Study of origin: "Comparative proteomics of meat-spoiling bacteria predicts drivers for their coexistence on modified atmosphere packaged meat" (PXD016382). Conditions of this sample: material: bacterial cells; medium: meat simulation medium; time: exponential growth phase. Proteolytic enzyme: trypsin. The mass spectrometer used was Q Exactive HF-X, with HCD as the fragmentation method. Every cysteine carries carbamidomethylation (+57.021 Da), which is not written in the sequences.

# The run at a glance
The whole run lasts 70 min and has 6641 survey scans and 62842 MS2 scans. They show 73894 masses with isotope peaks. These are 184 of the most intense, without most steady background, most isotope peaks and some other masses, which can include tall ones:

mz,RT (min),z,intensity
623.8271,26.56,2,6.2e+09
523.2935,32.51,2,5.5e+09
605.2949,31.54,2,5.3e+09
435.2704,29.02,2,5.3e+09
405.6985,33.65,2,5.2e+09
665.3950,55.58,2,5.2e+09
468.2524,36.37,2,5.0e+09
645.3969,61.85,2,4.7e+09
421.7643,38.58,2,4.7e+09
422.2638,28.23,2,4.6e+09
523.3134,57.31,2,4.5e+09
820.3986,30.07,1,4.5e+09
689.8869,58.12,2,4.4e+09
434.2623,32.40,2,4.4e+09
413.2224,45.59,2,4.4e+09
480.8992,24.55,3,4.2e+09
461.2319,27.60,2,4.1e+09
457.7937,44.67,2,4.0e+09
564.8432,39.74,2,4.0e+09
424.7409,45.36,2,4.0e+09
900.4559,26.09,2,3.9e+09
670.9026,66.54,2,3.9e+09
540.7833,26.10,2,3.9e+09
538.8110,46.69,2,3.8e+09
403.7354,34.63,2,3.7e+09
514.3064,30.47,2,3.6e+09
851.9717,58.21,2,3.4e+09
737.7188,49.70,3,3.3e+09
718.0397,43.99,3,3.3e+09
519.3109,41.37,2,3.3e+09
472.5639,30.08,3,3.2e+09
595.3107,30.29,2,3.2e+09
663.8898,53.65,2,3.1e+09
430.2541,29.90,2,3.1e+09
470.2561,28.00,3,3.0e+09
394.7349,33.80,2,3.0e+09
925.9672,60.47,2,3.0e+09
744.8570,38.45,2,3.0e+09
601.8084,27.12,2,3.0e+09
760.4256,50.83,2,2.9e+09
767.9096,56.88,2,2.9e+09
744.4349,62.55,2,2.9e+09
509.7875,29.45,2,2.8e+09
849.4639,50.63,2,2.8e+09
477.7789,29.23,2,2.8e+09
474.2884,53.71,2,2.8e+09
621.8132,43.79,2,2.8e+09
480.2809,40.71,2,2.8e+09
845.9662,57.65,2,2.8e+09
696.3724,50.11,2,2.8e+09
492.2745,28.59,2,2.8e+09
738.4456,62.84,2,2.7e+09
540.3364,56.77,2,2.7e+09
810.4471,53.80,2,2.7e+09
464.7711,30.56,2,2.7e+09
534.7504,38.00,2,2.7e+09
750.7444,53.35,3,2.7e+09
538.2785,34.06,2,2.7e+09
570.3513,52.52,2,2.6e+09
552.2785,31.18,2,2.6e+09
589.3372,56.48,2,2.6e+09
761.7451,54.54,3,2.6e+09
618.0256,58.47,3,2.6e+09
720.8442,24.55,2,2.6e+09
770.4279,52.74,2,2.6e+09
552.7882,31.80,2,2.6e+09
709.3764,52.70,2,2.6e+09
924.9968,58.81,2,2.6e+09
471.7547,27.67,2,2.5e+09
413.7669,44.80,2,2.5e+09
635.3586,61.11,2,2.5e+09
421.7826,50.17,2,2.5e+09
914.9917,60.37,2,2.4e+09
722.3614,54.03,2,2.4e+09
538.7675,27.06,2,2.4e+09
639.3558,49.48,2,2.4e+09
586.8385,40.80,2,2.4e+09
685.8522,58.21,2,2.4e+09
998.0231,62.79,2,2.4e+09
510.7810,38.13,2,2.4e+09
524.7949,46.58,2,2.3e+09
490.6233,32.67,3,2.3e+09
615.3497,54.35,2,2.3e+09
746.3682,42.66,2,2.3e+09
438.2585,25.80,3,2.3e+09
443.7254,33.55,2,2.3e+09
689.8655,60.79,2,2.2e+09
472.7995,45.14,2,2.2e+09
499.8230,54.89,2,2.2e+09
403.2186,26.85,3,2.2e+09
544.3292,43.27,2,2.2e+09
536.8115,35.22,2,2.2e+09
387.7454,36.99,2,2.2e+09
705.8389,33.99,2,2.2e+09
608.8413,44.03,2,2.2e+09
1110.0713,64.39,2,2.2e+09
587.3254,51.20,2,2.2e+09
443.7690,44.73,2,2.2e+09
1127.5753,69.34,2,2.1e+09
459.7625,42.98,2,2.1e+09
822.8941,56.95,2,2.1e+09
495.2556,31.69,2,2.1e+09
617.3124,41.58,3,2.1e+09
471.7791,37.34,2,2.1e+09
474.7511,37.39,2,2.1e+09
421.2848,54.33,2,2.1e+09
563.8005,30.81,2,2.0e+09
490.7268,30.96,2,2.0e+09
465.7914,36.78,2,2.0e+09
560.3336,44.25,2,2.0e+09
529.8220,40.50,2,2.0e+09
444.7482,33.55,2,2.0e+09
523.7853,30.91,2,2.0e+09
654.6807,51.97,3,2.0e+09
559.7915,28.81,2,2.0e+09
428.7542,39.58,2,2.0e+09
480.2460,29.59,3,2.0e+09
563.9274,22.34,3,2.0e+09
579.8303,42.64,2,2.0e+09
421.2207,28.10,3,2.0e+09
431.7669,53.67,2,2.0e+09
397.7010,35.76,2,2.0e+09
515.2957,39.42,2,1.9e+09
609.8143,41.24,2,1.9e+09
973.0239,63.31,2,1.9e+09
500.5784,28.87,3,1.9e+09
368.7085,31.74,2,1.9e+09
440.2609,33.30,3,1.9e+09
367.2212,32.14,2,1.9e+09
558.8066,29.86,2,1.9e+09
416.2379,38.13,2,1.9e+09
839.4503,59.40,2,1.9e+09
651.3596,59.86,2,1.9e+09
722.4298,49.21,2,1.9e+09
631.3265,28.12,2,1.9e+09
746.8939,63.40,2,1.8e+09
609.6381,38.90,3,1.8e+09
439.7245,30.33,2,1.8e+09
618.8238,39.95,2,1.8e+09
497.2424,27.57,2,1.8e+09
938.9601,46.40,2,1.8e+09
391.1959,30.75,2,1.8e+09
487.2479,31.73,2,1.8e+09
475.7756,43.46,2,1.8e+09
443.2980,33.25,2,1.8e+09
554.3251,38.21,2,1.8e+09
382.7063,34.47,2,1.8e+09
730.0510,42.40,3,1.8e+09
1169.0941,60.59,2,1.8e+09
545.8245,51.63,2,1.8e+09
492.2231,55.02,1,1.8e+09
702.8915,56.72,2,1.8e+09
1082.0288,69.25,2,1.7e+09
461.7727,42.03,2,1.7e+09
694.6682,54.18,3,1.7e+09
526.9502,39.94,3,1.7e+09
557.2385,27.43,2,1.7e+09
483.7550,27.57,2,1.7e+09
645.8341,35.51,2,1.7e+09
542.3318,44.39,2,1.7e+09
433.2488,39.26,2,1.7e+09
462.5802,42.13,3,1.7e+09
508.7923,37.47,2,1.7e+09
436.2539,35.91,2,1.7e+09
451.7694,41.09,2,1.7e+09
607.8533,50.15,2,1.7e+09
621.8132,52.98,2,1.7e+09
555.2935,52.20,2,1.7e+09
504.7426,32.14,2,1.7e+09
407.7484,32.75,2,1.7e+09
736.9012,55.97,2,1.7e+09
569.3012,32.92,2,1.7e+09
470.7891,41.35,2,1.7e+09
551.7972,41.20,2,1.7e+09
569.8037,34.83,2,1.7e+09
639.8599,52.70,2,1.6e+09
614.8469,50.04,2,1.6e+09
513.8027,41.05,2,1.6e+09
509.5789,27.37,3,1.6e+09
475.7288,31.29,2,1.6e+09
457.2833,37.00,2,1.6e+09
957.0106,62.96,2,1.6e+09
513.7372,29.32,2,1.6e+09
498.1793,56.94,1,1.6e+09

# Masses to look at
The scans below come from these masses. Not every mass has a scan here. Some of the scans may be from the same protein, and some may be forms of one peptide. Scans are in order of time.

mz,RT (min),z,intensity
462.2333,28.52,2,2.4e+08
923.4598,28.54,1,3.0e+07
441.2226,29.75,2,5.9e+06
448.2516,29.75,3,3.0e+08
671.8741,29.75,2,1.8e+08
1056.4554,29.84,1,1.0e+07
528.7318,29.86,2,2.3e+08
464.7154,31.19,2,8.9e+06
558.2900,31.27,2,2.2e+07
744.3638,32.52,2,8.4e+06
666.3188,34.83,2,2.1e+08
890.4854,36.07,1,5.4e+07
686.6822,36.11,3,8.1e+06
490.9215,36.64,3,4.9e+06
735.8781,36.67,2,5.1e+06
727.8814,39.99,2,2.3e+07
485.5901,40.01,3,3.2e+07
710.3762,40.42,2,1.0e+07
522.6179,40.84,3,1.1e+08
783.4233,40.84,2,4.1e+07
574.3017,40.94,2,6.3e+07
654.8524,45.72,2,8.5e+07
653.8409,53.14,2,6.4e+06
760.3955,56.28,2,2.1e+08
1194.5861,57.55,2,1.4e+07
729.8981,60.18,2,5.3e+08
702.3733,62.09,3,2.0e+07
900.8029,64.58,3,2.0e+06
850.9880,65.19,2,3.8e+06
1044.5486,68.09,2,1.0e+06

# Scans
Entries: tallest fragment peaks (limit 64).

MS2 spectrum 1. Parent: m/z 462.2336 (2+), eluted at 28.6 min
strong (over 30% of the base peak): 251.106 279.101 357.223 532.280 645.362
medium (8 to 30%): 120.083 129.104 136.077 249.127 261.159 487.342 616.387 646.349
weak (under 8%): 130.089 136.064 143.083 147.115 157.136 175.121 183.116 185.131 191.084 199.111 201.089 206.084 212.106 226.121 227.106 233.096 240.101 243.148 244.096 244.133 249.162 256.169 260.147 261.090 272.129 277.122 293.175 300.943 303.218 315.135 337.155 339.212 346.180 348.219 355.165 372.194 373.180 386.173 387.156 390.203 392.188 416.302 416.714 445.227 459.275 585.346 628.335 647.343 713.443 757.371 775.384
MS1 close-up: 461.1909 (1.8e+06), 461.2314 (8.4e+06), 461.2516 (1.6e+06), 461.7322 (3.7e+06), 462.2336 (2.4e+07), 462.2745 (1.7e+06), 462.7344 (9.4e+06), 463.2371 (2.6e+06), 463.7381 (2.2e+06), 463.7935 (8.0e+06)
Suggested sequence: DYIAAENK (high)
Protein: Lipoprotein (RAK27_10515, A0AAW9K2Y8)
Fragment annotation: y1-18 129.104, y1-17 130.089, imm. Y 136.077, internal-AA 143.083, y1 147.115, internal-IA-28 157.136, internal-IA 185.131, internal-AE 201.089, y2-18 243.148, internal-EN 244.096, y2-17 244.133, a2 251.106, internal-IAA 256.169, b2-18 261.090, y2 261.159, internal-AAE 272.129, b2 279.101, internal-AEN 315.135, y3-18 372.194, y3-17 373.180, internal-AAEN 386.173, y3 390.203, b3 392.188, y5 532.280, y6-17 628.335, y6 645.362

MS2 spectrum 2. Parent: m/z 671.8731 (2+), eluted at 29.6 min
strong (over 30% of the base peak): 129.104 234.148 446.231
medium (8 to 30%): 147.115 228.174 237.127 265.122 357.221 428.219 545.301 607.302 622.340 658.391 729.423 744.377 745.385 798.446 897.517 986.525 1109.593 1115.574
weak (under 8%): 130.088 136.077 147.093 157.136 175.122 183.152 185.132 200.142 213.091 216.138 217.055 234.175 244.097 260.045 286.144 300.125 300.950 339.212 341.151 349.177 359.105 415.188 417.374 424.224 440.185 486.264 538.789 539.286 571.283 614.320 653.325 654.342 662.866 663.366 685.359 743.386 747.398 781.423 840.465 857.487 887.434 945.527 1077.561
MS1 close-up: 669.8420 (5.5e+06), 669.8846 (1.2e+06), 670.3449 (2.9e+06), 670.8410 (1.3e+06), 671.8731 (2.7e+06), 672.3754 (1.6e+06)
Suggested sequence: VKEEQAIVPDSK (high)
Protein: Lipoprotein (RAK27_10515, A0AAW9K2Y8)
Fragment annotation: y1-18 129.104, y1-17 130.088, y1 147.115, internal-AI-28 157.136, internal-AI 185.132, internal-PD 213.091, y2-18 216.138, b2 228.174, y2 234.148, internal-PDS 300.125, y3 349.177, b3 357.221, y4-18 428.219, y4 446.231, b4 486.264, y5 545.301, b5 614.320, y11^2+ 622.340, y6 658.391, parent-18^2+ 662.866, parent-17^2+ 663.366, b6 685.359, y7 729.423, b7-17 781.423, b7 798.446, y8-17 840.465, y8 857.487, b8 897.517, y9 986.525, b10 1109.593, y10 1115.574

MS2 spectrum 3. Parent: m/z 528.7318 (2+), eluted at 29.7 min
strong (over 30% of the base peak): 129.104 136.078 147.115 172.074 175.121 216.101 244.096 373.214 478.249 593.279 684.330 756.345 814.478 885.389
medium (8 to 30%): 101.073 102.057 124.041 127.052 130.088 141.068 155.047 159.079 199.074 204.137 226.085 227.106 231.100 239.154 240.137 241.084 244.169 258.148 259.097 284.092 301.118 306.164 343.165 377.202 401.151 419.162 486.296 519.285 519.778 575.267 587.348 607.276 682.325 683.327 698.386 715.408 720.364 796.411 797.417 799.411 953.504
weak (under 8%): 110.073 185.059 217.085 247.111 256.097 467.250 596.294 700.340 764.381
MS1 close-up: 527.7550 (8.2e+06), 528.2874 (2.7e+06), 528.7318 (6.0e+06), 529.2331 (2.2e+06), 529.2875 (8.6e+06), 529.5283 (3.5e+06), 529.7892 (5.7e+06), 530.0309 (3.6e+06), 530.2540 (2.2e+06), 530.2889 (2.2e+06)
Suggested sequence: GNEYDTAMR (high)
Protein: Lipoprotein (RAK27_10515, A0AAW9K2Y8)
Fragment annotation: imm. E 102.057, imm. Y 136.078, b2-17 155.047, b2 172.074, y1 175.121, b3-17 284.092, b3 301.118, y2 306.164, y3 377.202, y4 478.249, y5-18 575.267, y5 593.279, y6 756.345, y7 885.389

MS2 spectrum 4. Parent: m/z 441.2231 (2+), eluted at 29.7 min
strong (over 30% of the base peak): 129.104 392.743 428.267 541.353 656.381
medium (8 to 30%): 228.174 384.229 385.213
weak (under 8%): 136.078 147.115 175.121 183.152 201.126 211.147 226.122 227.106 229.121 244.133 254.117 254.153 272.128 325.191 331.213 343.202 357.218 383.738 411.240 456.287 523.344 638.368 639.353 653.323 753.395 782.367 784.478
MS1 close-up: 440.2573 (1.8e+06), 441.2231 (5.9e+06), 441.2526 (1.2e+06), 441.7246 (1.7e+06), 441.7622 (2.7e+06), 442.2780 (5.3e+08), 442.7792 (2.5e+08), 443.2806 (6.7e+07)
Suggested sequence: VEVDYEK (fairly high)
Protein: YehR family protein (RAK27_01370, A0AAW9K4Q0)
Fragment annotation: imm. Y 136.078, y1 147.115, a2 201.126, b2 229.121, y5 653.323, y6 782.367

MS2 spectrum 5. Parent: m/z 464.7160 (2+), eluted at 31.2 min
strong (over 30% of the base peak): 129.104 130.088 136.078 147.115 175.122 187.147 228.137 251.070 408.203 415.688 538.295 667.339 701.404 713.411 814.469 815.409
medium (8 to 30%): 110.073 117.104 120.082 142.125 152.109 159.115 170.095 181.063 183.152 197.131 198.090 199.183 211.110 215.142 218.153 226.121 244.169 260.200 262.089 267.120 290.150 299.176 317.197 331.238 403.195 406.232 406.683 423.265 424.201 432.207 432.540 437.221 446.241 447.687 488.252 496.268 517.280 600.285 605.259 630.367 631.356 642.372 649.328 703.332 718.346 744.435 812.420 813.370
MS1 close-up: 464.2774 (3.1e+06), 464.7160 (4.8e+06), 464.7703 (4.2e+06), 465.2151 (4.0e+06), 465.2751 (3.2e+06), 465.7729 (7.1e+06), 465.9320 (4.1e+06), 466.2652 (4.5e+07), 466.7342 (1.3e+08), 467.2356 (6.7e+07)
Suggested sequence: NM(ox)EDYLK (high)
Protein: Universal stress protein (RAK27_07070, A0AAW9JPM9)
Fragment annotation: y1-18 129.104, y1-17 130.088, imm. Y 136.078, y1 147.115, b2-64 198.090, y2 260.200, b2 262.089, y3 423.265, y4 538.295, y5-18 649.328, y5 667.339

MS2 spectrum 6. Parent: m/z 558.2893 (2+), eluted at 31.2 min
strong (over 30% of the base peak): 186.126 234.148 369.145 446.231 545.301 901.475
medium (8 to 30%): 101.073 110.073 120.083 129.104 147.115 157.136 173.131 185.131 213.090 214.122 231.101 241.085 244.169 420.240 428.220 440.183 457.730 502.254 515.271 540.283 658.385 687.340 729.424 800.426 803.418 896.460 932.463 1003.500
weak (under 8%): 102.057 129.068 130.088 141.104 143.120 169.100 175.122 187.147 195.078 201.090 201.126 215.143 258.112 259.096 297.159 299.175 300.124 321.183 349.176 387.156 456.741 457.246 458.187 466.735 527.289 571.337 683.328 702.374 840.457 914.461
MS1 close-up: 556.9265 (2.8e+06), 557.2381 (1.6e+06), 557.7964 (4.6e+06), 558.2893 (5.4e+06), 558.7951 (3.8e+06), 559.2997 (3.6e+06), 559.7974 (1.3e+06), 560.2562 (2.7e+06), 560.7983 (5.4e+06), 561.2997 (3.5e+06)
Compared with scan 2, the neutral mass is about 227.17 Da lighter. Recurring here: scan 2's y1, y2, y3, y4, y5, y6 and y7. Moved by the same mass: scan 2's b4 to 259.096 (b2 here), b5 to 387.156 (b3 here).
Suggested sequence: EEQAIVPDSK (high)
Protein: Lipoprotein (RAK27_10515, A0AAW9K2Y8)
Fragment annotation: imm. Q 101.073, a1 102.057, y1-18 129.104, y1-17 130.088, y1 147.115, internal-AI-28 157.136, internal-AI 185.131, internal-PD 213.090, a2 231.101, y2 234.148, b2-18 241.085, internal-EQ 258.112, b2 259.096, internal-PDS 300.124, y6-17^2+ 321.183, y3 349.176, b3-18 369.145, b3 387.156, y8-18^2+ 420.240, y4-18 428.220, b4-18 440.183, y4 446.231, y5-18 527.289, y5 545.301, y6 658.385, y7 729.424, y8-17 840.457

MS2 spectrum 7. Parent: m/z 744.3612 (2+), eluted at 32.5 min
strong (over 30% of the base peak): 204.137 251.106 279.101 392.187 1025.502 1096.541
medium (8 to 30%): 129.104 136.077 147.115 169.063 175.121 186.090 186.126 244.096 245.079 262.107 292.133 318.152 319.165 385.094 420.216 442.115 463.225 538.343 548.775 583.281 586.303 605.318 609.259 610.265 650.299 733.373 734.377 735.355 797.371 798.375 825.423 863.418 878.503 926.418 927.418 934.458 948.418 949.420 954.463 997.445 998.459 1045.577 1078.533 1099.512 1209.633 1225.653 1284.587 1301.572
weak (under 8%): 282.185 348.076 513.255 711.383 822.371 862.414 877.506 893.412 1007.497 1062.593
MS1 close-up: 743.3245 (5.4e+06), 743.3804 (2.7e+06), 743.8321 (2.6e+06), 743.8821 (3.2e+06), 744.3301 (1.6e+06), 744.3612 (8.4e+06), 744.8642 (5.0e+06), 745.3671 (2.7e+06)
Compared with scan 1, the neutral mass is about 564.26 Da heavier. Recurring here: that scan's b2, b3 and y1. Shifted by that mass: scan 1's y2 to 825.423 (y7 here), y3 to 954.463 (y8 here), y5 to 1096.541 (y10 here), y6 to 1209.633 (y11 here).
Suggested sequence: DYIAAENKYTN(deam)GK (high)
Protein: Lipoprotein (RAK27_10515, A0AAW9K2Y8)
Fragment annotation: y1-18 129.104, imm. Y 136.077, y1 147.115, y2-18 186.126, y2 204.137, internal-EN 244.096, a2 251.106, b2 279.101, y3 319.165, b3 392.187, y4 420.216, b4 463.225, y9^2+ 513.255, y10^2+ 548.775, y5 583.281, y11^2+ 605.318, y6 711.383, parent-18^2+ 735.355, y7 825.423, y8 954.463, y9-18 1007.497, y9 1025.502, y10-18 1078.533, y10 1096.541, y11 1209.633, b11 1284.587

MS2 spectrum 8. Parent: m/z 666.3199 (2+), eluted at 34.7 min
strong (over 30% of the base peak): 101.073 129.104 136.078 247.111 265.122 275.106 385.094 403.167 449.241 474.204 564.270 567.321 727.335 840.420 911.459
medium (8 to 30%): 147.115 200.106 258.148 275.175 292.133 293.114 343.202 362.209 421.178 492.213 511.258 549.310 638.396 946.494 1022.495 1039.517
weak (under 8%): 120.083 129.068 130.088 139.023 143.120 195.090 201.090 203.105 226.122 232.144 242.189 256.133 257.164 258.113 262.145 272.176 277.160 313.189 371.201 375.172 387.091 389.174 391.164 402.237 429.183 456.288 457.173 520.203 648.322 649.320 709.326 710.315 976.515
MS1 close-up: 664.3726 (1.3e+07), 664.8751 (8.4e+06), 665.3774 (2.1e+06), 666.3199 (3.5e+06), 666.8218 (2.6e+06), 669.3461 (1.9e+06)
Suggested sequence: EYQALYDSSQK (high)
Protein: Lipoprotein (RAK27_10515, A0AAW9K2Y8)
Fragment annotation: imm. Q 101.073, y1-18 129.104, y1-17 130.088, imm. Y 136.078, y1 147.115, internal-QA 200.106, y2-18 257.164, y2-17 258.148, a2 265.122, b2-18 275.106, y2 275.175, internal-LY 277.160, internal-YQ 292.133, b2 293.114, internal-QAL 313.189, y3 362.209, b3-18 403.167, b3 421.178, y4 449.241, b4-18 474.204, b4 492.213, y9-18^2+ 511.258, y5 564.270, y6-18 709.326, y6-17 710.315, y6 727.335, y7 840.420, y8 911.459, y9-17 1022.495, y9 1039.517

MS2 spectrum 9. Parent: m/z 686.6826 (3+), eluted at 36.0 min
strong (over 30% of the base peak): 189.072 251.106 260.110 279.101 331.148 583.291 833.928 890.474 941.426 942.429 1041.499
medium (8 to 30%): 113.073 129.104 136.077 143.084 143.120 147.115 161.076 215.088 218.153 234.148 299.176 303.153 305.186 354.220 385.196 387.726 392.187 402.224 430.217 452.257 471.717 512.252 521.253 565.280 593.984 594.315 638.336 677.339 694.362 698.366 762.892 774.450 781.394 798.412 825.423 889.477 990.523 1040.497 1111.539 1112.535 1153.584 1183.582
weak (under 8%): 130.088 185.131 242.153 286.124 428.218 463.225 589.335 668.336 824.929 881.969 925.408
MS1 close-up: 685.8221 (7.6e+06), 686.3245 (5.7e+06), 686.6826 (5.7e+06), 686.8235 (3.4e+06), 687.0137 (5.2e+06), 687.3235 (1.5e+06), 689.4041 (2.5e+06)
Compared with scan 7, the neutral mass is about 570.32 Da heavier. Recurring here: scan 7's b2, b3, b4 and y1. Shifted by that mass, divided by the ion's charge: scan 7's y2 to 774.450 (y7 here), y3 to 889.477 (y8 here), y4 to 990.523 (y9 here), y5 to 1153.584 (y10 here), y9^2+ to 798.412 (y14^2+ here).
Suggested sequence: DYIAAENKYTN(deam)GKLEEAK (high)
Protein: Lipoprotein (RAK27_10515, A0AAW9K2Y8)
Fragment annotation: y1-18 129.104, y1-17 130.088, imm. Y 136.077, y1 147.115, y2 218.153, a2 251.106, b2 279.101, y7^2+ 387.726, b3 392.187, b4 463.225, y16^3+ 593.984, y16^3+ M+1 594.315, y12^2+ 698.366, y13^2+ 762.892, y7 774.450, y14^2+ 798.412, y15-18^2+ 824.929, y15-17^2+ 825.423, y15^2+ 833.928, y8 889.477, y16^2+ 890.474, y9 990.523, y10 1153.584

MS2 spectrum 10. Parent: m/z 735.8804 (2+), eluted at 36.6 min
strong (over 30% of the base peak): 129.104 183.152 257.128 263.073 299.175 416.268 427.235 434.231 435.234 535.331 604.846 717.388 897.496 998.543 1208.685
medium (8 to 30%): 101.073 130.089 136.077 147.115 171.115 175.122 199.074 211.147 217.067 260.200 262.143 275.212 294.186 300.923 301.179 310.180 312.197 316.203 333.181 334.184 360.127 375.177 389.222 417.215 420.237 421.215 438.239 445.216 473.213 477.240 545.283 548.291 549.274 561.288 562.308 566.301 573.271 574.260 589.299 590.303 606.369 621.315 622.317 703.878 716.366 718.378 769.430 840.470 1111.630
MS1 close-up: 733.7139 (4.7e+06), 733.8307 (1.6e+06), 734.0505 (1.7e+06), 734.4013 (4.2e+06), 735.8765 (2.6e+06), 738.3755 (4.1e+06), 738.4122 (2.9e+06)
Suggested sequence: M(ox)DPITGAYAPYKK (high)
Protein: Lipoprotein (RAK27_10515, A0AAW9K2Y8)
Fragment annotation: y1-18 129.104, y1-17 130.089, imm. Y 136.077, y1 147.115, b2-64 199.074, b2 263.073, y2 275.212, internal-PIT-18 294.186, internal-PIT 312.197, b3 360.127, internal-PYK 389.222, a4 445.216, b4 473.213, y4 535.331, b5 574.260, y11^2+ 604.846, y5 606.369, parent-64^2+ 703.878, y6 769.430, y7 840.470, y8 897.496, y9 998.543, y10 1111.630, y11 1208.685

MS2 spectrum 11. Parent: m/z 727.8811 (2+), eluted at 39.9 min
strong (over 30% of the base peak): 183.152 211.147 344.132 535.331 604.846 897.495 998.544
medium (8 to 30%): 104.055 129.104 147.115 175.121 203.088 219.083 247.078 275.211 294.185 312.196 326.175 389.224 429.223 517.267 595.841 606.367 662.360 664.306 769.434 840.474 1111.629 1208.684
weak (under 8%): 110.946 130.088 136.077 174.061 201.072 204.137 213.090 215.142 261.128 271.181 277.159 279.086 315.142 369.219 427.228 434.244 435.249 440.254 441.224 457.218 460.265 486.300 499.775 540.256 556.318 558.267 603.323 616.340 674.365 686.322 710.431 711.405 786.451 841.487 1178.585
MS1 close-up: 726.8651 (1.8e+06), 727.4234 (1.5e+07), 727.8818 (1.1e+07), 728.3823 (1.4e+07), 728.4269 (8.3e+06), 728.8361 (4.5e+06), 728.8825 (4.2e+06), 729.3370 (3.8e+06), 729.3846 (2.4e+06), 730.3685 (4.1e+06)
Against scan 10, this peptide measures about 16.00 Da lighter. Shared peaks include scan 10's y5, y6, y7, y8, y9, y10, y11 and y11^2+. Moved by the same mass: scan 10's b2 to 247.078, b3 to 344.132, b4 to 457.218, b5 to 558.267.
Suggested sequence: MDPITGAYAPYKK (high)
Protein: Lipoprotein (RAK27_10515, A0AAW9K2Y8)
Fragment annotation: imm. M 104.055, y1-18 129.104, y1-17 130.088, imm. Y 136.077, y1 147.115, internal-PI-28 183.152, internal-PI 211.147, internal-DP 213.090, internal-IT 215.142, a2 219.083, b2 247.078, internal-PY 261.128, y2 275.211, internal-PIT-18 294.185, internal-PIT 312.196, internal-DPI 326.175, b3 344.132, internal-PITG 369.219, internal-PYK 389.224, internal-DPIT 427.228, a4 429.223, internal-PITGA 440.254, b4 457.218, internal-APYK 460.265, y9^2+ 499.775, y4 535.331, b5-18 540.256, y10^2+ 556.318, b5 558.267, y11-18^2+ 595.841, internal-PITGAY 603.323, y11^2+ 604.846, y5 606.367, y12^2+ 662.360, b7 686.322, y6 769.434, y7 840.474, y8 897.495, y9 998.544, y10 1111.629, y11 1208.684
Looks chimeric with: M(ox)MGDGYAVVPTDGK (2+), giving y2 204.137, b2 279.086, y5 517.267, y6 616.340, y8 786.451, y12 1178.585

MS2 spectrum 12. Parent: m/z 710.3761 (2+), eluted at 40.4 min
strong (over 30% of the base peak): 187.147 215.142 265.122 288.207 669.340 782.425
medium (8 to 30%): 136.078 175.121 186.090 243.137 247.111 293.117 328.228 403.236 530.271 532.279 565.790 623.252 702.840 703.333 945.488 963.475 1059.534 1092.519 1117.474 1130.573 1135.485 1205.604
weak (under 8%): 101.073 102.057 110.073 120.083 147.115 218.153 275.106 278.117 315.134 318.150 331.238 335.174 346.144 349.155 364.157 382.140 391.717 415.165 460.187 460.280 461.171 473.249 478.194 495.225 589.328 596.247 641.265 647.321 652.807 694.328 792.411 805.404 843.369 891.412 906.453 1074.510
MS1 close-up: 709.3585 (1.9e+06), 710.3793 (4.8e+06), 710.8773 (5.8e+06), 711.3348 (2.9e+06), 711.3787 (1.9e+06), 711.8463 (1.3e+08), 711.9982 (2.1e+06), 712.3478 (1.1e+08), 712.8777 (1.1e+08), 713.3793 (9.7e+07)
Suggested sequence: not identified

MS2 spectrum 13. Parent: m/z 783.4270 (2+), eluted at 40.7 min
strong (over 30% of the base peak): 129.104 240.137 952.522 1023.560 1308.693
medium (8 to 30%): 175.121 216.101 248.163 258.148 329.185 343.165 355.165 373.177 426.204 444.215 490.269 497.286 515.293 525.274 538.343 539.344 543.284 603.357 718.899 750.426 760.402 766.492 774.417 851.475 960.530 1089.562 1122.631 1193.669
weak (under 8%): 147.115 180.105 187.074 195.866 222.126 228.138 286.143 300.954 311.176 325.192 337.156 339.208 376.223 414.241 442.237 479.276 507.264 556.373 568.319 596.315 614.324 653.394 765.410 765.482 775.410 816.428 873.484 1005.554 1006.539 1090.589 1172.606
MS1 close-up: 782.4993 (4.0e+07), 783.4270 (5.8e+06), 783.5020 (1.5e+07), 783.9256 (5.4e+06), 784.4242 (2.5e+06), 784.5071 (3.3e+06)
Suggested sequence: EKDAVATTFLNQTK (high)
Protein: Lipoprotein (RAK27_10515, A0AAW9K2Y8)
Fragment annotation: y1-18 129.104, y1 147.115, internal-DA 187.074, internal-LN 228.138, b2-18 240.137, y2 248.163, b2 258.148, internal-DAV 286.143, b3-18 355.165, b3 373.177, y3 376.223, internal-KDAV 414.241, b4-18 426.204, b4 444.215, y4 490.269, a5 515.293, b5-18 525.274, b5 543.284, b6-18 596.315, y5 603.357, b6 614.324, y13^2+ 718.899, y6 750.426, parent-18^2+ 774.417, b8 816.428, y7 851.475, y8 952.522, y9-18 1005.554, y9-17 1006.539, y9 1023.560, y10 1122.631, b11-18 1172.606, y11 1193.669, y12 1308.693

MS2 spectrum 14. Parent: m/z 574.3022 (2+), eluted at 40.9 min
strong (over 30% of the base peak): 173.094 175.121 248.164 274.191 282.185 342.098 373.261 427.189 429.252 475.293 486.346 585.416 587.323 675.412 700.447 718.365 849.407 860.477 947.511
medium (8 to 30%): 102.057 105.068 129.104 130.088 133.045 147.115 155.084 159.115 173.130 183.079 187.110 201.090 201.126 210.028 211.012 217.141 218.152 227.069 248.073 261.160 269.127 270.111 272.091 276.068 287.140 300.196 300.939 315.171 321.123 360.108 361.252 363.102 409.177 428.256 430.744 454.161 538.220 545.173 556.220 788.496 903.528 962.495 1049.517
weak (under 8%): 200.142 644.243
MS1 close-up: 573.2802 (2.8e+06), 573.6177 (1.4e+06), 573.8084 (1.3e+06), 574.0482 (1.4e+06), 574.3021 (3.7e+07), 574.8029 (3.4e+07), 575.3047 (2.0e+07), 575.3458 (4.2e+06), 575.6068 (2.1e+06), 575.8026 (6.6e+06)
Suggested sequence: EASCDVLVVR (high)
Protein: Universal stress protein (RAK27_07070, A0AAW9JPM9)
Fragment annotation: a1 102.057, imm. C(cam) 133.045, a2 173.094, y1 175.121, b2-18 183.079, b2 201.090, b3-18 270.111, y2 274.191, internal-SCD 363.102, y3 373.261, y7^2+ 430.744, y4 486.346, b5-18 545.173, y5 585.416, b6-18 644.243, y6 700.447, y7 860.477, y8 947.511
Looks chimeric with: VSIMMGTPANK (2+), giving y1 147.115, b2 187.110, y2 261.160, b3 300.196, y4 429.252, y6 587.323, y7 718.365, y8 849.407, y9 962.495

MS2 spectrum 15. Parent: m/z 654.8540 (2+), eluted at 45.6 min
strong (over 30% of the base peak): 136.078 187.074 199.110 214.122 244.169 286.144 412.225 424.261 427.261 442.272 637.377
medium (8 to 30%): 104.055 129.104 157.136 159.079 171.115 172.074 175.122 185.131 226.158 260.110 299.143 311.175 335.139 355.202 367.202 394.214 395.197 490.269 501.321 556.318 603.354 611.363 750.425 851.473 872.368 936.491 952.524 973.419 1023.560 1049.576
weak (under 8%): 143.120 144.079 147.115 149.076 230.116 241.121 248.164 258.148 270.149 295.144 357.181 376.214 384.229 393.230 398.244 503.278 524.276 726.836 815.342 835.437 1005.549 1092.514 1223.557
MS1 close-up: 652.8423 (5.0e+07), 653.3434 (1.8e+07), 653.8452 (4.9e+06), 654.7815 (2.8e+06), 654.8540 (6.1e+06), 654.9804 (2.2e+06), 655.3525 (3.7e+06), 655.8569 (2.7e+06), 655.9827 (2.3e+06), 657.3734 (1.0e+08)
Against scan 13, the neutral mass is about 257.15 Da lighter. Recurring here: that scan's y1, y2, y4, y5, y6, y7, y8 and y9. Moved by the same mass: that scan's b4 to 187.074 (b2 here), b5 to 286.144 (b3 here), b6 to 357.181 (b4 here).
Suggested sequence: DAVATTFLNQTK (high)
Protein: Lipoprotein (RAK27_10515, A0AAW9K2Y8)
Fragment annotation: y1-18 129.104, y1 147.115, a2 159.079, b2 187.074, y2 248.164, a3 258.148, b3 286.144, b4 357.181, y6-17^2+ 367.202, y4 490.269, y9-18^2+ 503.278, y5 603.354, y6 750.425, y7 851.473, y8 952.524, y9-18 1005.549, y9 1023.560
Looks chimeric with: NGYTGCMMAFR (2+), giving b2 172.074, y1 175.122, b3 335.139, y3 393.230, y4 524.276, y6 815.342, y7 872.368, y8 973.419

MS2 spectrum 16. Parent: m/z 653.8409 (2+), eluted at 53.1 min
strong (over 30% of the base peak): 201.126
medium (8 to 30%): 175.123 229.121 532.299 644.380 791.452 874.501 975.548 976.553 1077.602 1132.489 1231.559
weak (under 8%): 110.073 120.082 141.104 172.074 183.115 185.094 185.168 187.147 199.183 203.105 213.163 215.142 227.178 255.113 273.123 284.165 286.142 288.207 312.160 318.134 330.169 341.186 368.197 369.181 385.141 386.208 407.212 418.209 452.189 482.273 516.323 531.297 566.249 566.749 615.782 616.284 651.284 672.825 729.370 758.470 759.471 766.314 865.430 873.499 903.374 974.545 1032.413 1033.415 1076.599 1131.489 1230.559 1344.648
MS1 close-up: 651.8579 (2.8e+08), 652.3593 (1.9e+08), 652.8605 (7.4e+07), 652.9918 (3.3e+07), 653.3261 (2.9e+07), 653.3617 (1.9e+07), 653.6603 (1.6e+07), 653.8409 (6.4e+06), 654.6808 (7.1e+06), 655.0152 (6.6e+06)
Suggested sequence: ESADLFQVEIR (fairly high)
Protein: Lipoprotein (RAK27_10515, A0AAW9K2Y8)
Fragment annotation: imm. F 120.082, y2 288.207, b4-18 385.141, y4 516.323, y5 644.380, y6 791.452

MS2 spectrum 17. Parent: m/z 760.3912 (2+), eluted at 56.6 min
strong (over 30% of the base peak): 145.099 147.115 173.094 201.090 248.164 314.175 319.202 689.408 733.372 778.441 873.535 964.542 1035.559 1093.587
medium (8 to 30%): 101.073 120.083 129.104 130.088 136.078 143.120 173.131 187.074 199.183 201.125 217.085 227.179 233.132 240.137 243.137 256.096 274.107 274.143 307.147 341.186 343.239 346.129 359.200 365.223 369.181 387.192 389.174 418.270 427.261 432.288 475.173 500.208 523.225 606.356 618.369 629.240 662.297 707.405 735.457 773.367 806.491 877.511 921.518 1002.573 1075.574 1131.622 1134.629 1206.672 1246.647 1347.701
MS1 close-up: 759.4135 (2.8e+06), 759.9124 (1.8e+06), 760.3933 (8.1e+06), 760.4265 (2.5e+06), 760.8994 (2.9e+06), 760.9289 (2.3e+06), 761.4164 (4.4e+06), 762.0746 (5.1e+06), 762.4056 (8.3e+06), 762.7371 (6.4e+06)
Suggested sequence: TATDEEIAAWLATK (fairly high)
Protein: Lipoprotein (RAK27_10515, A0AAW9K2Y8)
Fragment annotation: y1-18 129.104, y1-17 130.088, a2 145.099, y1 147.115, b2 173.094, y2 248.164, b3 274.143, y3 319.202, internal-TDE 346.129, b4 389.174, y4 432.288, internal-TDEE 475.173, b5-18 500.208, y5 618.369, y6 689.408, y8 873.535, y9 1002.573, y10 1131.622, y11 1246.647, y12 1347.701
Looks chimeric with: AELIESVATSTGLTK (2+), giving b2 201.090, b3 314.175, y4 418.270, b4 427.261, y6 606.356, y7 707.405, y8 778.441, y9 877.511, y10 964.542, y11 1093.587, y12 1206.672

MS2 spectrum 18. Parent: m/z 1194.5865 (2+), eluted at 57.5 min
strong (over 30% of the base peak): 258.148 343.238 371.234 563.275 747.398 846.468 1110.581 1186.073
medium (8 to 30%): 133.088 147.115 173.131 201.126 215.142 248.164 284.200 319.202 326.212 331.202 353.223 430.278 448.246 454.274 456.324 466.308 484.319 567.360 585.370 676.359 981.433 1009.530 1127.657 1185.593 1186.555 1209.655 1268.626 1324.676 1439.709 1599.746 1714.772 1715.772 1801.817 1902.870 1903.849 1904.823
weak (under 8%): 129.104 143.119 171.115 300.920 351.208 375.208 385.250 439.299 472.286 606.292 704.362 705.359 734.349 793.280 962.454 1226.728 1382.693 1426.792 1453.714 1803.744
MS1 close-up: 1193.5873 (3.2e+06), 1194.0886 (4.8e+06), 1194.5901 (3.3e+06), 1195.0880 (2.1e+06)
Suggested sequence: QSIAEKDYAGAEEAFNEALGFK (low)
Protein: Lipoprotein (RAK27_10515, A0AAW9K2Y8), if the peptide is right
Fragment annotation: y1-18 129.104, y1 147.115, y3 351.208, parent-17^2+ 1186.073, y14 1453.714, y15-17 1599.746, y16-17 1714.772, y16-17 M+1 1715.772

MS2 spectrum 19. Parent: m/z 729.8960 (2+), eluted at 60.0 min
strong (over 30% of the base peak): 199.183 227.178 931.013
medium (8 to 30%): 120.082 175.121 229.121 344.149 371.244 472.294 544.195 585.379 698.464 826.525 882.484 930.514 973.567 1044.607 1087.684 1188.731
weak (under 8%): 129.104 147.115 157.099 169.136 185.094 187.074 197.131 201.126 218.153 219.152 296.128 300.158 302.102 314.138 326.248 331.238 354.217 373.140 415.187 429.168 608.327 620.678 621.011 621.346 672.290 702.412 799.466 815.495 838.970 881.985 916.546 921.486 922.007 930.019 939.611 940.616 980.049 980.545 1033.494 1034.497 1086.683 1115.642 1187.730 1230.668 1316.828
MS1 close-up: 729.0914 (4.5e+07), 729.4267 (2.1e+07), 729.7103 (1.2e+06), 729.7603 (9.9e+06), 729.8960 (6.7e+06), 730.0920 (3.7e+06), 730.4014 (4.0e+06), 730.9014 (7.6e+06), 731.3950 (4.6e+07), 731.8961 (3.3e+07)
Suggested sequence: LDDAAGTIEELLAK (high)
Protein: Lipoprotein (RAK27_10515, A0AAW9K2Y8)
Fragment annotation: y1-18 129.104, y1 147.115, a2 201.126, y2 218.153, b2 229.121, y3 331.238, b3 344.149, b4 415.187, y6 702.412, y7 815.495, y8 916.546, y9 973.567, y10 1044.607, y11 1115.642, y12 1230.668

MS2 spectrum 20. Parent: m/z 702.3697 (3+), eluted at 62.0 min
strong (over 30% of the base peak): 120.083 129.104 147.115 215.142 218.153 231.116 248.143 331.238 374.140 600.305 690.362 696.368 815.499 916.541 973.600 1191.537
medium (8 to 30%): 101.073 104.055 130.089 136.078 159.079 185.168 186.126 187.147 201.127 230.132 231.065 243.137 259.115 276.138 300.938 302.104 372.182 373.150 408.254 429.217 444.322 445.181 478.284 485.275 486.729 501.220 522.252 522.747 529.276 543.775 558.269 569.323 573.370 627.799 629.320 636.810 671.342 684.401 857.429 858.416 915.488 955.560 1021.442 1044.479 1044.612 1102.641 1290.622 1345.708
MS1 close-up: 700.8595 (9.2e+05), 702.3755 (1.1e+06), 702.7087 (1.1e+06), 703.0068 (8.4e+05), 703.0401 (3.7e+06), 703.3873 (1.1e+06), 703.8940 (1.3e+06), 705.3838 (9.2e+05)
Relative to scan 19, this peptide measures about 646.31 Da heavier. Recurring here: scan 19's y1, y2, y3, y7, y8 and y10.
Suggested sequence: QFDAGKLDDAAGTIEELLAK (fairly high)
Protein: Lipoprotein (RAK27_10515, A0AAW9K2Y8)
Fragment annotation: a1 101.073, imm. F 120.083, y1-18 129.104, y1-17 130.089, y1 147.115, internal-GT 159.079, internal-GK 186.126, internal-TI-28 187.147, y2-17 201.127, internal-TI 215.142, y2 218.153, internal-DD 231.065, internal-IE 243.137, a2 248.143, b2-17 259.115, b2 276.138, internal-DDA 302.104, y3 331.238, internal-IEE 372.182, b3-18 373.150, b3-17 374.140, y7^2+ 408.254, b8-18^2+ 429.217, y4 444.322, b4-17 445.181, y9-18^2+ 478.284, b9-18^2+ 486.729, b5-18 501.220, b10-18^2+ 522.252, b10-17^2+ 522.747, b11-17^2+ 558.269, y5 573.370, b6-18 629.320, b13-18^2+ 636.810, y6-18 684.401, parent-18^3+ 696.368, y7 815.499, b8-18 857.429, b8-17 858.416, y18^2+ 915.488, y8 916.541, y9-18 955.560, b10-17 1044.479, y10 1044.612, b13 1290.622, y13 1345.708

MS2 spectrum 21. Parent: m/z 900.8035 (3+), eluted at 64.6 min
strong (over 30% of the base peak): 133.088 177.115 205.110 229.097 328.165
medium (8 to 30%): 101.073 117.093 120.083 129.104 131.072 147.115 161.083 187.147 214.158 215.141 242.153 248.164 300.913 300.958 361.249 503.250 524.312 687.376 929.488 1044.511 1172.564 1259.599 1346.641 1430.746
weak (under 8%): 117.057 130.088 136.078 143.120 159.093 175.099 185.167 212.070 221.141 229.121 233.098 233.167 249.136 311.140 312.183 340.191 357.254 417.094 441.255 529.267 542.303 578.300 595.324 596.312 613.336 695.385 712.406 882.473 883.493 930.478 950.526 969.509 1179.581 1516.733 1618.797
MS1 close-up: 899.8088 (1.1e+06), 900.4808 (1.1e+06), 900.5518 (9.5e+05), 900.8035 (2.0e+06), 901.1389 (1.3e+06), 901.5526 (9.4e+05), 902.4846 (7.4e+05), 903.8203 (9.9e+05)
Suggested sequence: NNVLTAVEQLTGLSSQDNQYYITK isolated at M+1 (high)
Protein: Lipoprotein (RAK27_10515, A0AAW9K2Y8)
Fragment annotation: imm. Q 101.073, y1-18 129.104, y1-17 130.088, imm. Y 136.078, y1 147.115, internal-LT-28 187.147, b2-17 212.070, internal-QL-28 214.158, internal-LT 215.141, b2 229.097, internal-VE 229.121, internal-QL 242.153, y2 248.164, b3-17 311.140, b3 328.165, y3 361.249, b4 441.255, y4 524.312, b5 542.303, b6-18 595.324, b6-17 596.312, b6 613.336, y5 687.376, b7-17 695.385, b7 712.406, y7 929.488, b9 969.509, y8 1044.511, y9 1172.564, y10 1259.599, y11 1346.641, y13 1516.733

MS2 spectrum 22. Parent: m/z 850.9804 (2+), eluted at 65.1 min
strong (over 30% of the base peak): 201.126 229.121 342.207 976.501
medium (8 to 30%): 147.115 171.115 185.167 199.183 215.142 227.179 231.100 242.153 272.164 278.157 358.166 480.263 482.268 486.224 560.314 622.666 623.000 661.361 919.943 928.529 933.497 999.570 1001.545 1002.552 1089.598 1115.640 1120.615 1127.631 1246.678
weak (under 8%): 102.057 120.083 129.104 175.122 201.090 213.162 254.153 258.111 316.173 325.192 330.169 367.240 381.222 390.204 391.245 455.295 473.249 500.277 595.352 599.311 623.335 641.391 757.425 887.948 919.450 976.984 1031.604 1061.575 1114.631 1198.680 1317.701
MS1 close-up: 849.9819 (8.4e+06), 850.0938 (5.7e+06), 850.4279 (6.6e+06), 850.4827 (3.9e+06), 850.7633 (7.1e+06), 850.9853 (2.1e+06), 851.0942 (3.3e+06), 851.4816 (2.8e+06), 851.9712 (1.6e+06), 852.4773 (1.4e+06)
Suggested sequence: IDLIMIGATGLNALER isolated at M+1 (low); IDLIMIGATGLN(deam)ALER (very low)
Protein: Universal stress protein (RAK27_07070, A0AAW9JPM9), if the peptide is right
Fragment annotation, taking the likeliest candidate: imm. E 102.057, y1 175.122, a2 201.126, b2 229.121, internal-IGA 242.153, internal-TGL-18 254.153, internal-TGL 272.164, b3 342.207, b4 455.295, internal-DLIM 473.249, y12^2+ 623.335, b9 928.529, y10 1001.545, y10 M+1 1002.552, y11 1114.631, y11 M+1 1115.640

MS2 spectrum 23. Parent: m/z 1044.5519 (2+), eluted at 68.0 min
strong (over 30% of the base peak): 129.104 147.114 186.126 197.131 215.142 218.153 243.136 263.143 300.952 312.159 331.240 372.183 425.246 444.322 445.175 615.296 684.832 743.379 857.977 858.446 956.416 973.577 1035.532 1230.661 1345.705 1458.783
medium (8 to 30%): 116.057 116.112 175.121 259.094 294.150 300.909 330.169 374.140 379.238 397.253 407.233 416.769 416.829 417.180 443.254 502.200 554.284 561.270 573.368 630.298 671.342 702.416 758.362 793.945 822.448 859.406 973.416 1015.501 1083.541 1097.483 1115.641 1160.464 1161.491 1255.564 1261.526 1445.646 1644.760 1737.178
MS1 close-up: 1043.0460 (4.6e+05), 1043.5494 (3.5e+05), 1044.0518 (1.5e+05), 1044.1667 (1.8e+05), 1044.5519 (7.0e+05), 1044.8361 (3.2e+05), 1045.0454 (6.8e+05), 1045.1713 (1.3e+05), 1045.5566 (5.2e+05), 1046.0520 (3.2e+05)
Against scan 20, the neutral mass is about 17.00 Da lighter. Shared peaks include scan 20's y1, y2, y3, y4, y5 and y13.
Suggested sequence: (pyro)-QFDAGKLDDAAGTIEELLAK (fairly high)
Protein: Lipoprotein (RAK27_10515, A0AAW9K2Y8)
Fragment annotation: y1-18 129.104, y1 147.114, internal-GK 186.126, internal-TI-18 197.131, internal-TI 215.142, y2 218.153, internal-IE 243.136, internal-EE 259.094, y3 331.240, internal-IEE 372.183, b3 374.140, a4 417.180, y4 444.322, b4 445.175, b5 502.200, y5 573.368, b6 630.298, b14-18^2+ 684.832, y6 702.416, b7 743.379, b15^2+ 758.362, y15^2+ 793.945, y16^2+ 822.448, y17^2+ 857.977, b9-17 956.416, y9 973.577, parent-18^2+ 1035.532, y11 1115.641, y12 1230.661, b13-18 1255.564, y13 1345.705, y14 1458.783, b16 1644.760

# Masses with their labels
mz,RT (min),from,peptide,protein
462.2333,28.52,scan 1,DYIAAENK,Lipoprotein (A0AAW9K2Y8)
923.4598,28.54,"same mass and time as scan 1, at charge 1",DYIAAENK,Lipoprotein (A0AAW9K2Y8)
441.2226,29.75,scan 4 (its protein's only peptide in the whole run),VEVDYEK,YehR family protein (A0AAW9K4Q0) (rests on one peptide)
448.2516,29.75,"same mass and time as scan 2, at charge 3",VKEEQAIVPDSK,Lipoprotein (A0AAW9K2Y8)
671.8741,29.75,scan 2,VKEEQAIVPDSK,Lipoprotein (A0AAW9K2Y8)
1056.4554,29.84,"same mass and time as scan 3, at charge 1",GNEYDTAMR,Lipoprotein (A0AAW9K2Y8)
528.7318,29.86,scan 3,GNEYDTAMR,Lipoprotein (A0AAW9K2Y8)
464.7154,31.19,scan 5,NM(ox)EDYLK,Universal stress protein (A0AAW9JPM9)
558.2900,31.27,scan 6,EEQAIVPDSK,Lipoprotein (A0AAW9K2Y8)
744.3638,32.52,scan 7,DYIAAENKYTN(deam)GK,Lipoprotein (A0AAW9K2Y8)
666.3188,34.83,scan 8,EYQALYDSSQK,Lipoprotein (A0AAW9K2Y8)
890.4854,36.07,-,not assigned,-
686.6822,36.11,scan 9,DYIAAENKYTN(deam)GKLEEAK,Lipoprotein (A0AAW9K2Y8)
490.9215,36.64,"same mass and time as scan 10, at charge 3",M(ox)DPITGAYAPYKK,Lipoprotein (A0AAW9K2Y8)
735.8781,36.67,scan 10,M(ox)DPITGAYAPYKK,Lipoprotein (A0AAW9K2Y8)
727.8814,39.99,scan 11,MDPITGAYAPYKK,Lipoprotein (A0AAW9K2Y8)
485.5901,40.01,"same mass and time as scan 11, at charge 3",MDPITGAYAPYKK,Lipoprotein (A0AAW9K2Y8)
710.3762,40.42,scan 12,not assigned,-
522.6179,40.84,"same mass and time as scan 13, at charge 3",EKDAVATTFLNQTK,Lipoprotein (A0AAW9K2Y8)
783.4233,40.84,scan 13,EKDAVATTFLNQTK,Lipoprotein (A0AAW9K2Y8)
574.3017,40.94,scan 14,EASCDVLVVR,Universal stress protein (A0AAW9JPM9)
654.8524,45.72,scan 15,DAVATTFLNQTK,Lipoprotein (A0AAW9K2Y8)
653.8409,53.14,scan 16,ESADLFQVEIR,Lipoprotein (A0AAW9K2Y8)
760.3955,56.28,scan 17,TATDEEIAAWLATK,Lipoprotein (A0AAW9K2Y8)
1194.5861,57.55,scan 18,QSIAEKDYAGAEEAFNEALGFK (uncertain),"Lipoprotein (A0AAW9K2Y8), if the peptide is right"
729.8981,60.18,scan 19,LDDAAGTIEELLAK,Lipoprotein (A0AAW9K2Y8)
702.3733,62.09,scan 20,QFDAGKLDDAAGTIEELLAK,Lipoprotein (A0AAW9K2Y8)
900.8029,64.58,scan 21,NNVLTAVEQLTGLSSQDNQYYITK isolated at M+1,Lipoprotein (A0AAW9K2Y8)
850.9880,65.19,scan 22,IDLIMIGATGLNALER isolated at M+1 (uncertain),"Universal stress protein (A0AAW9JPM9), if the peptide is right"
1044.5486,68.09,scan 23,(pyro)-QFDAGKLDDAAGTIEELLAK,Lipoprotein (A0AAW9K2Y8)

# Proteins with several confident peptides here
- Scans 1, 2, 3, 6, 7, 8, 9, 10, 11, 13, 15, 16, 17, 19, 20, 21 and 23: 15 peptides of Lipoprotein (RAK27_10515, A0AAW9K2Y8). These scans cover residues 36-44, 70-101, 137-167, 196-207, 231-244, 280-314 and 343-355 of its 355 residues. Scan 18 may belong here too.
- Scans 5 and 14: 2 peptides of Universal stress protein (RAK27_07070, A0AAW9JPM9). These scans cover residues 72-78 and 139-148 of its 155 residues. Scan 22 may belong here too.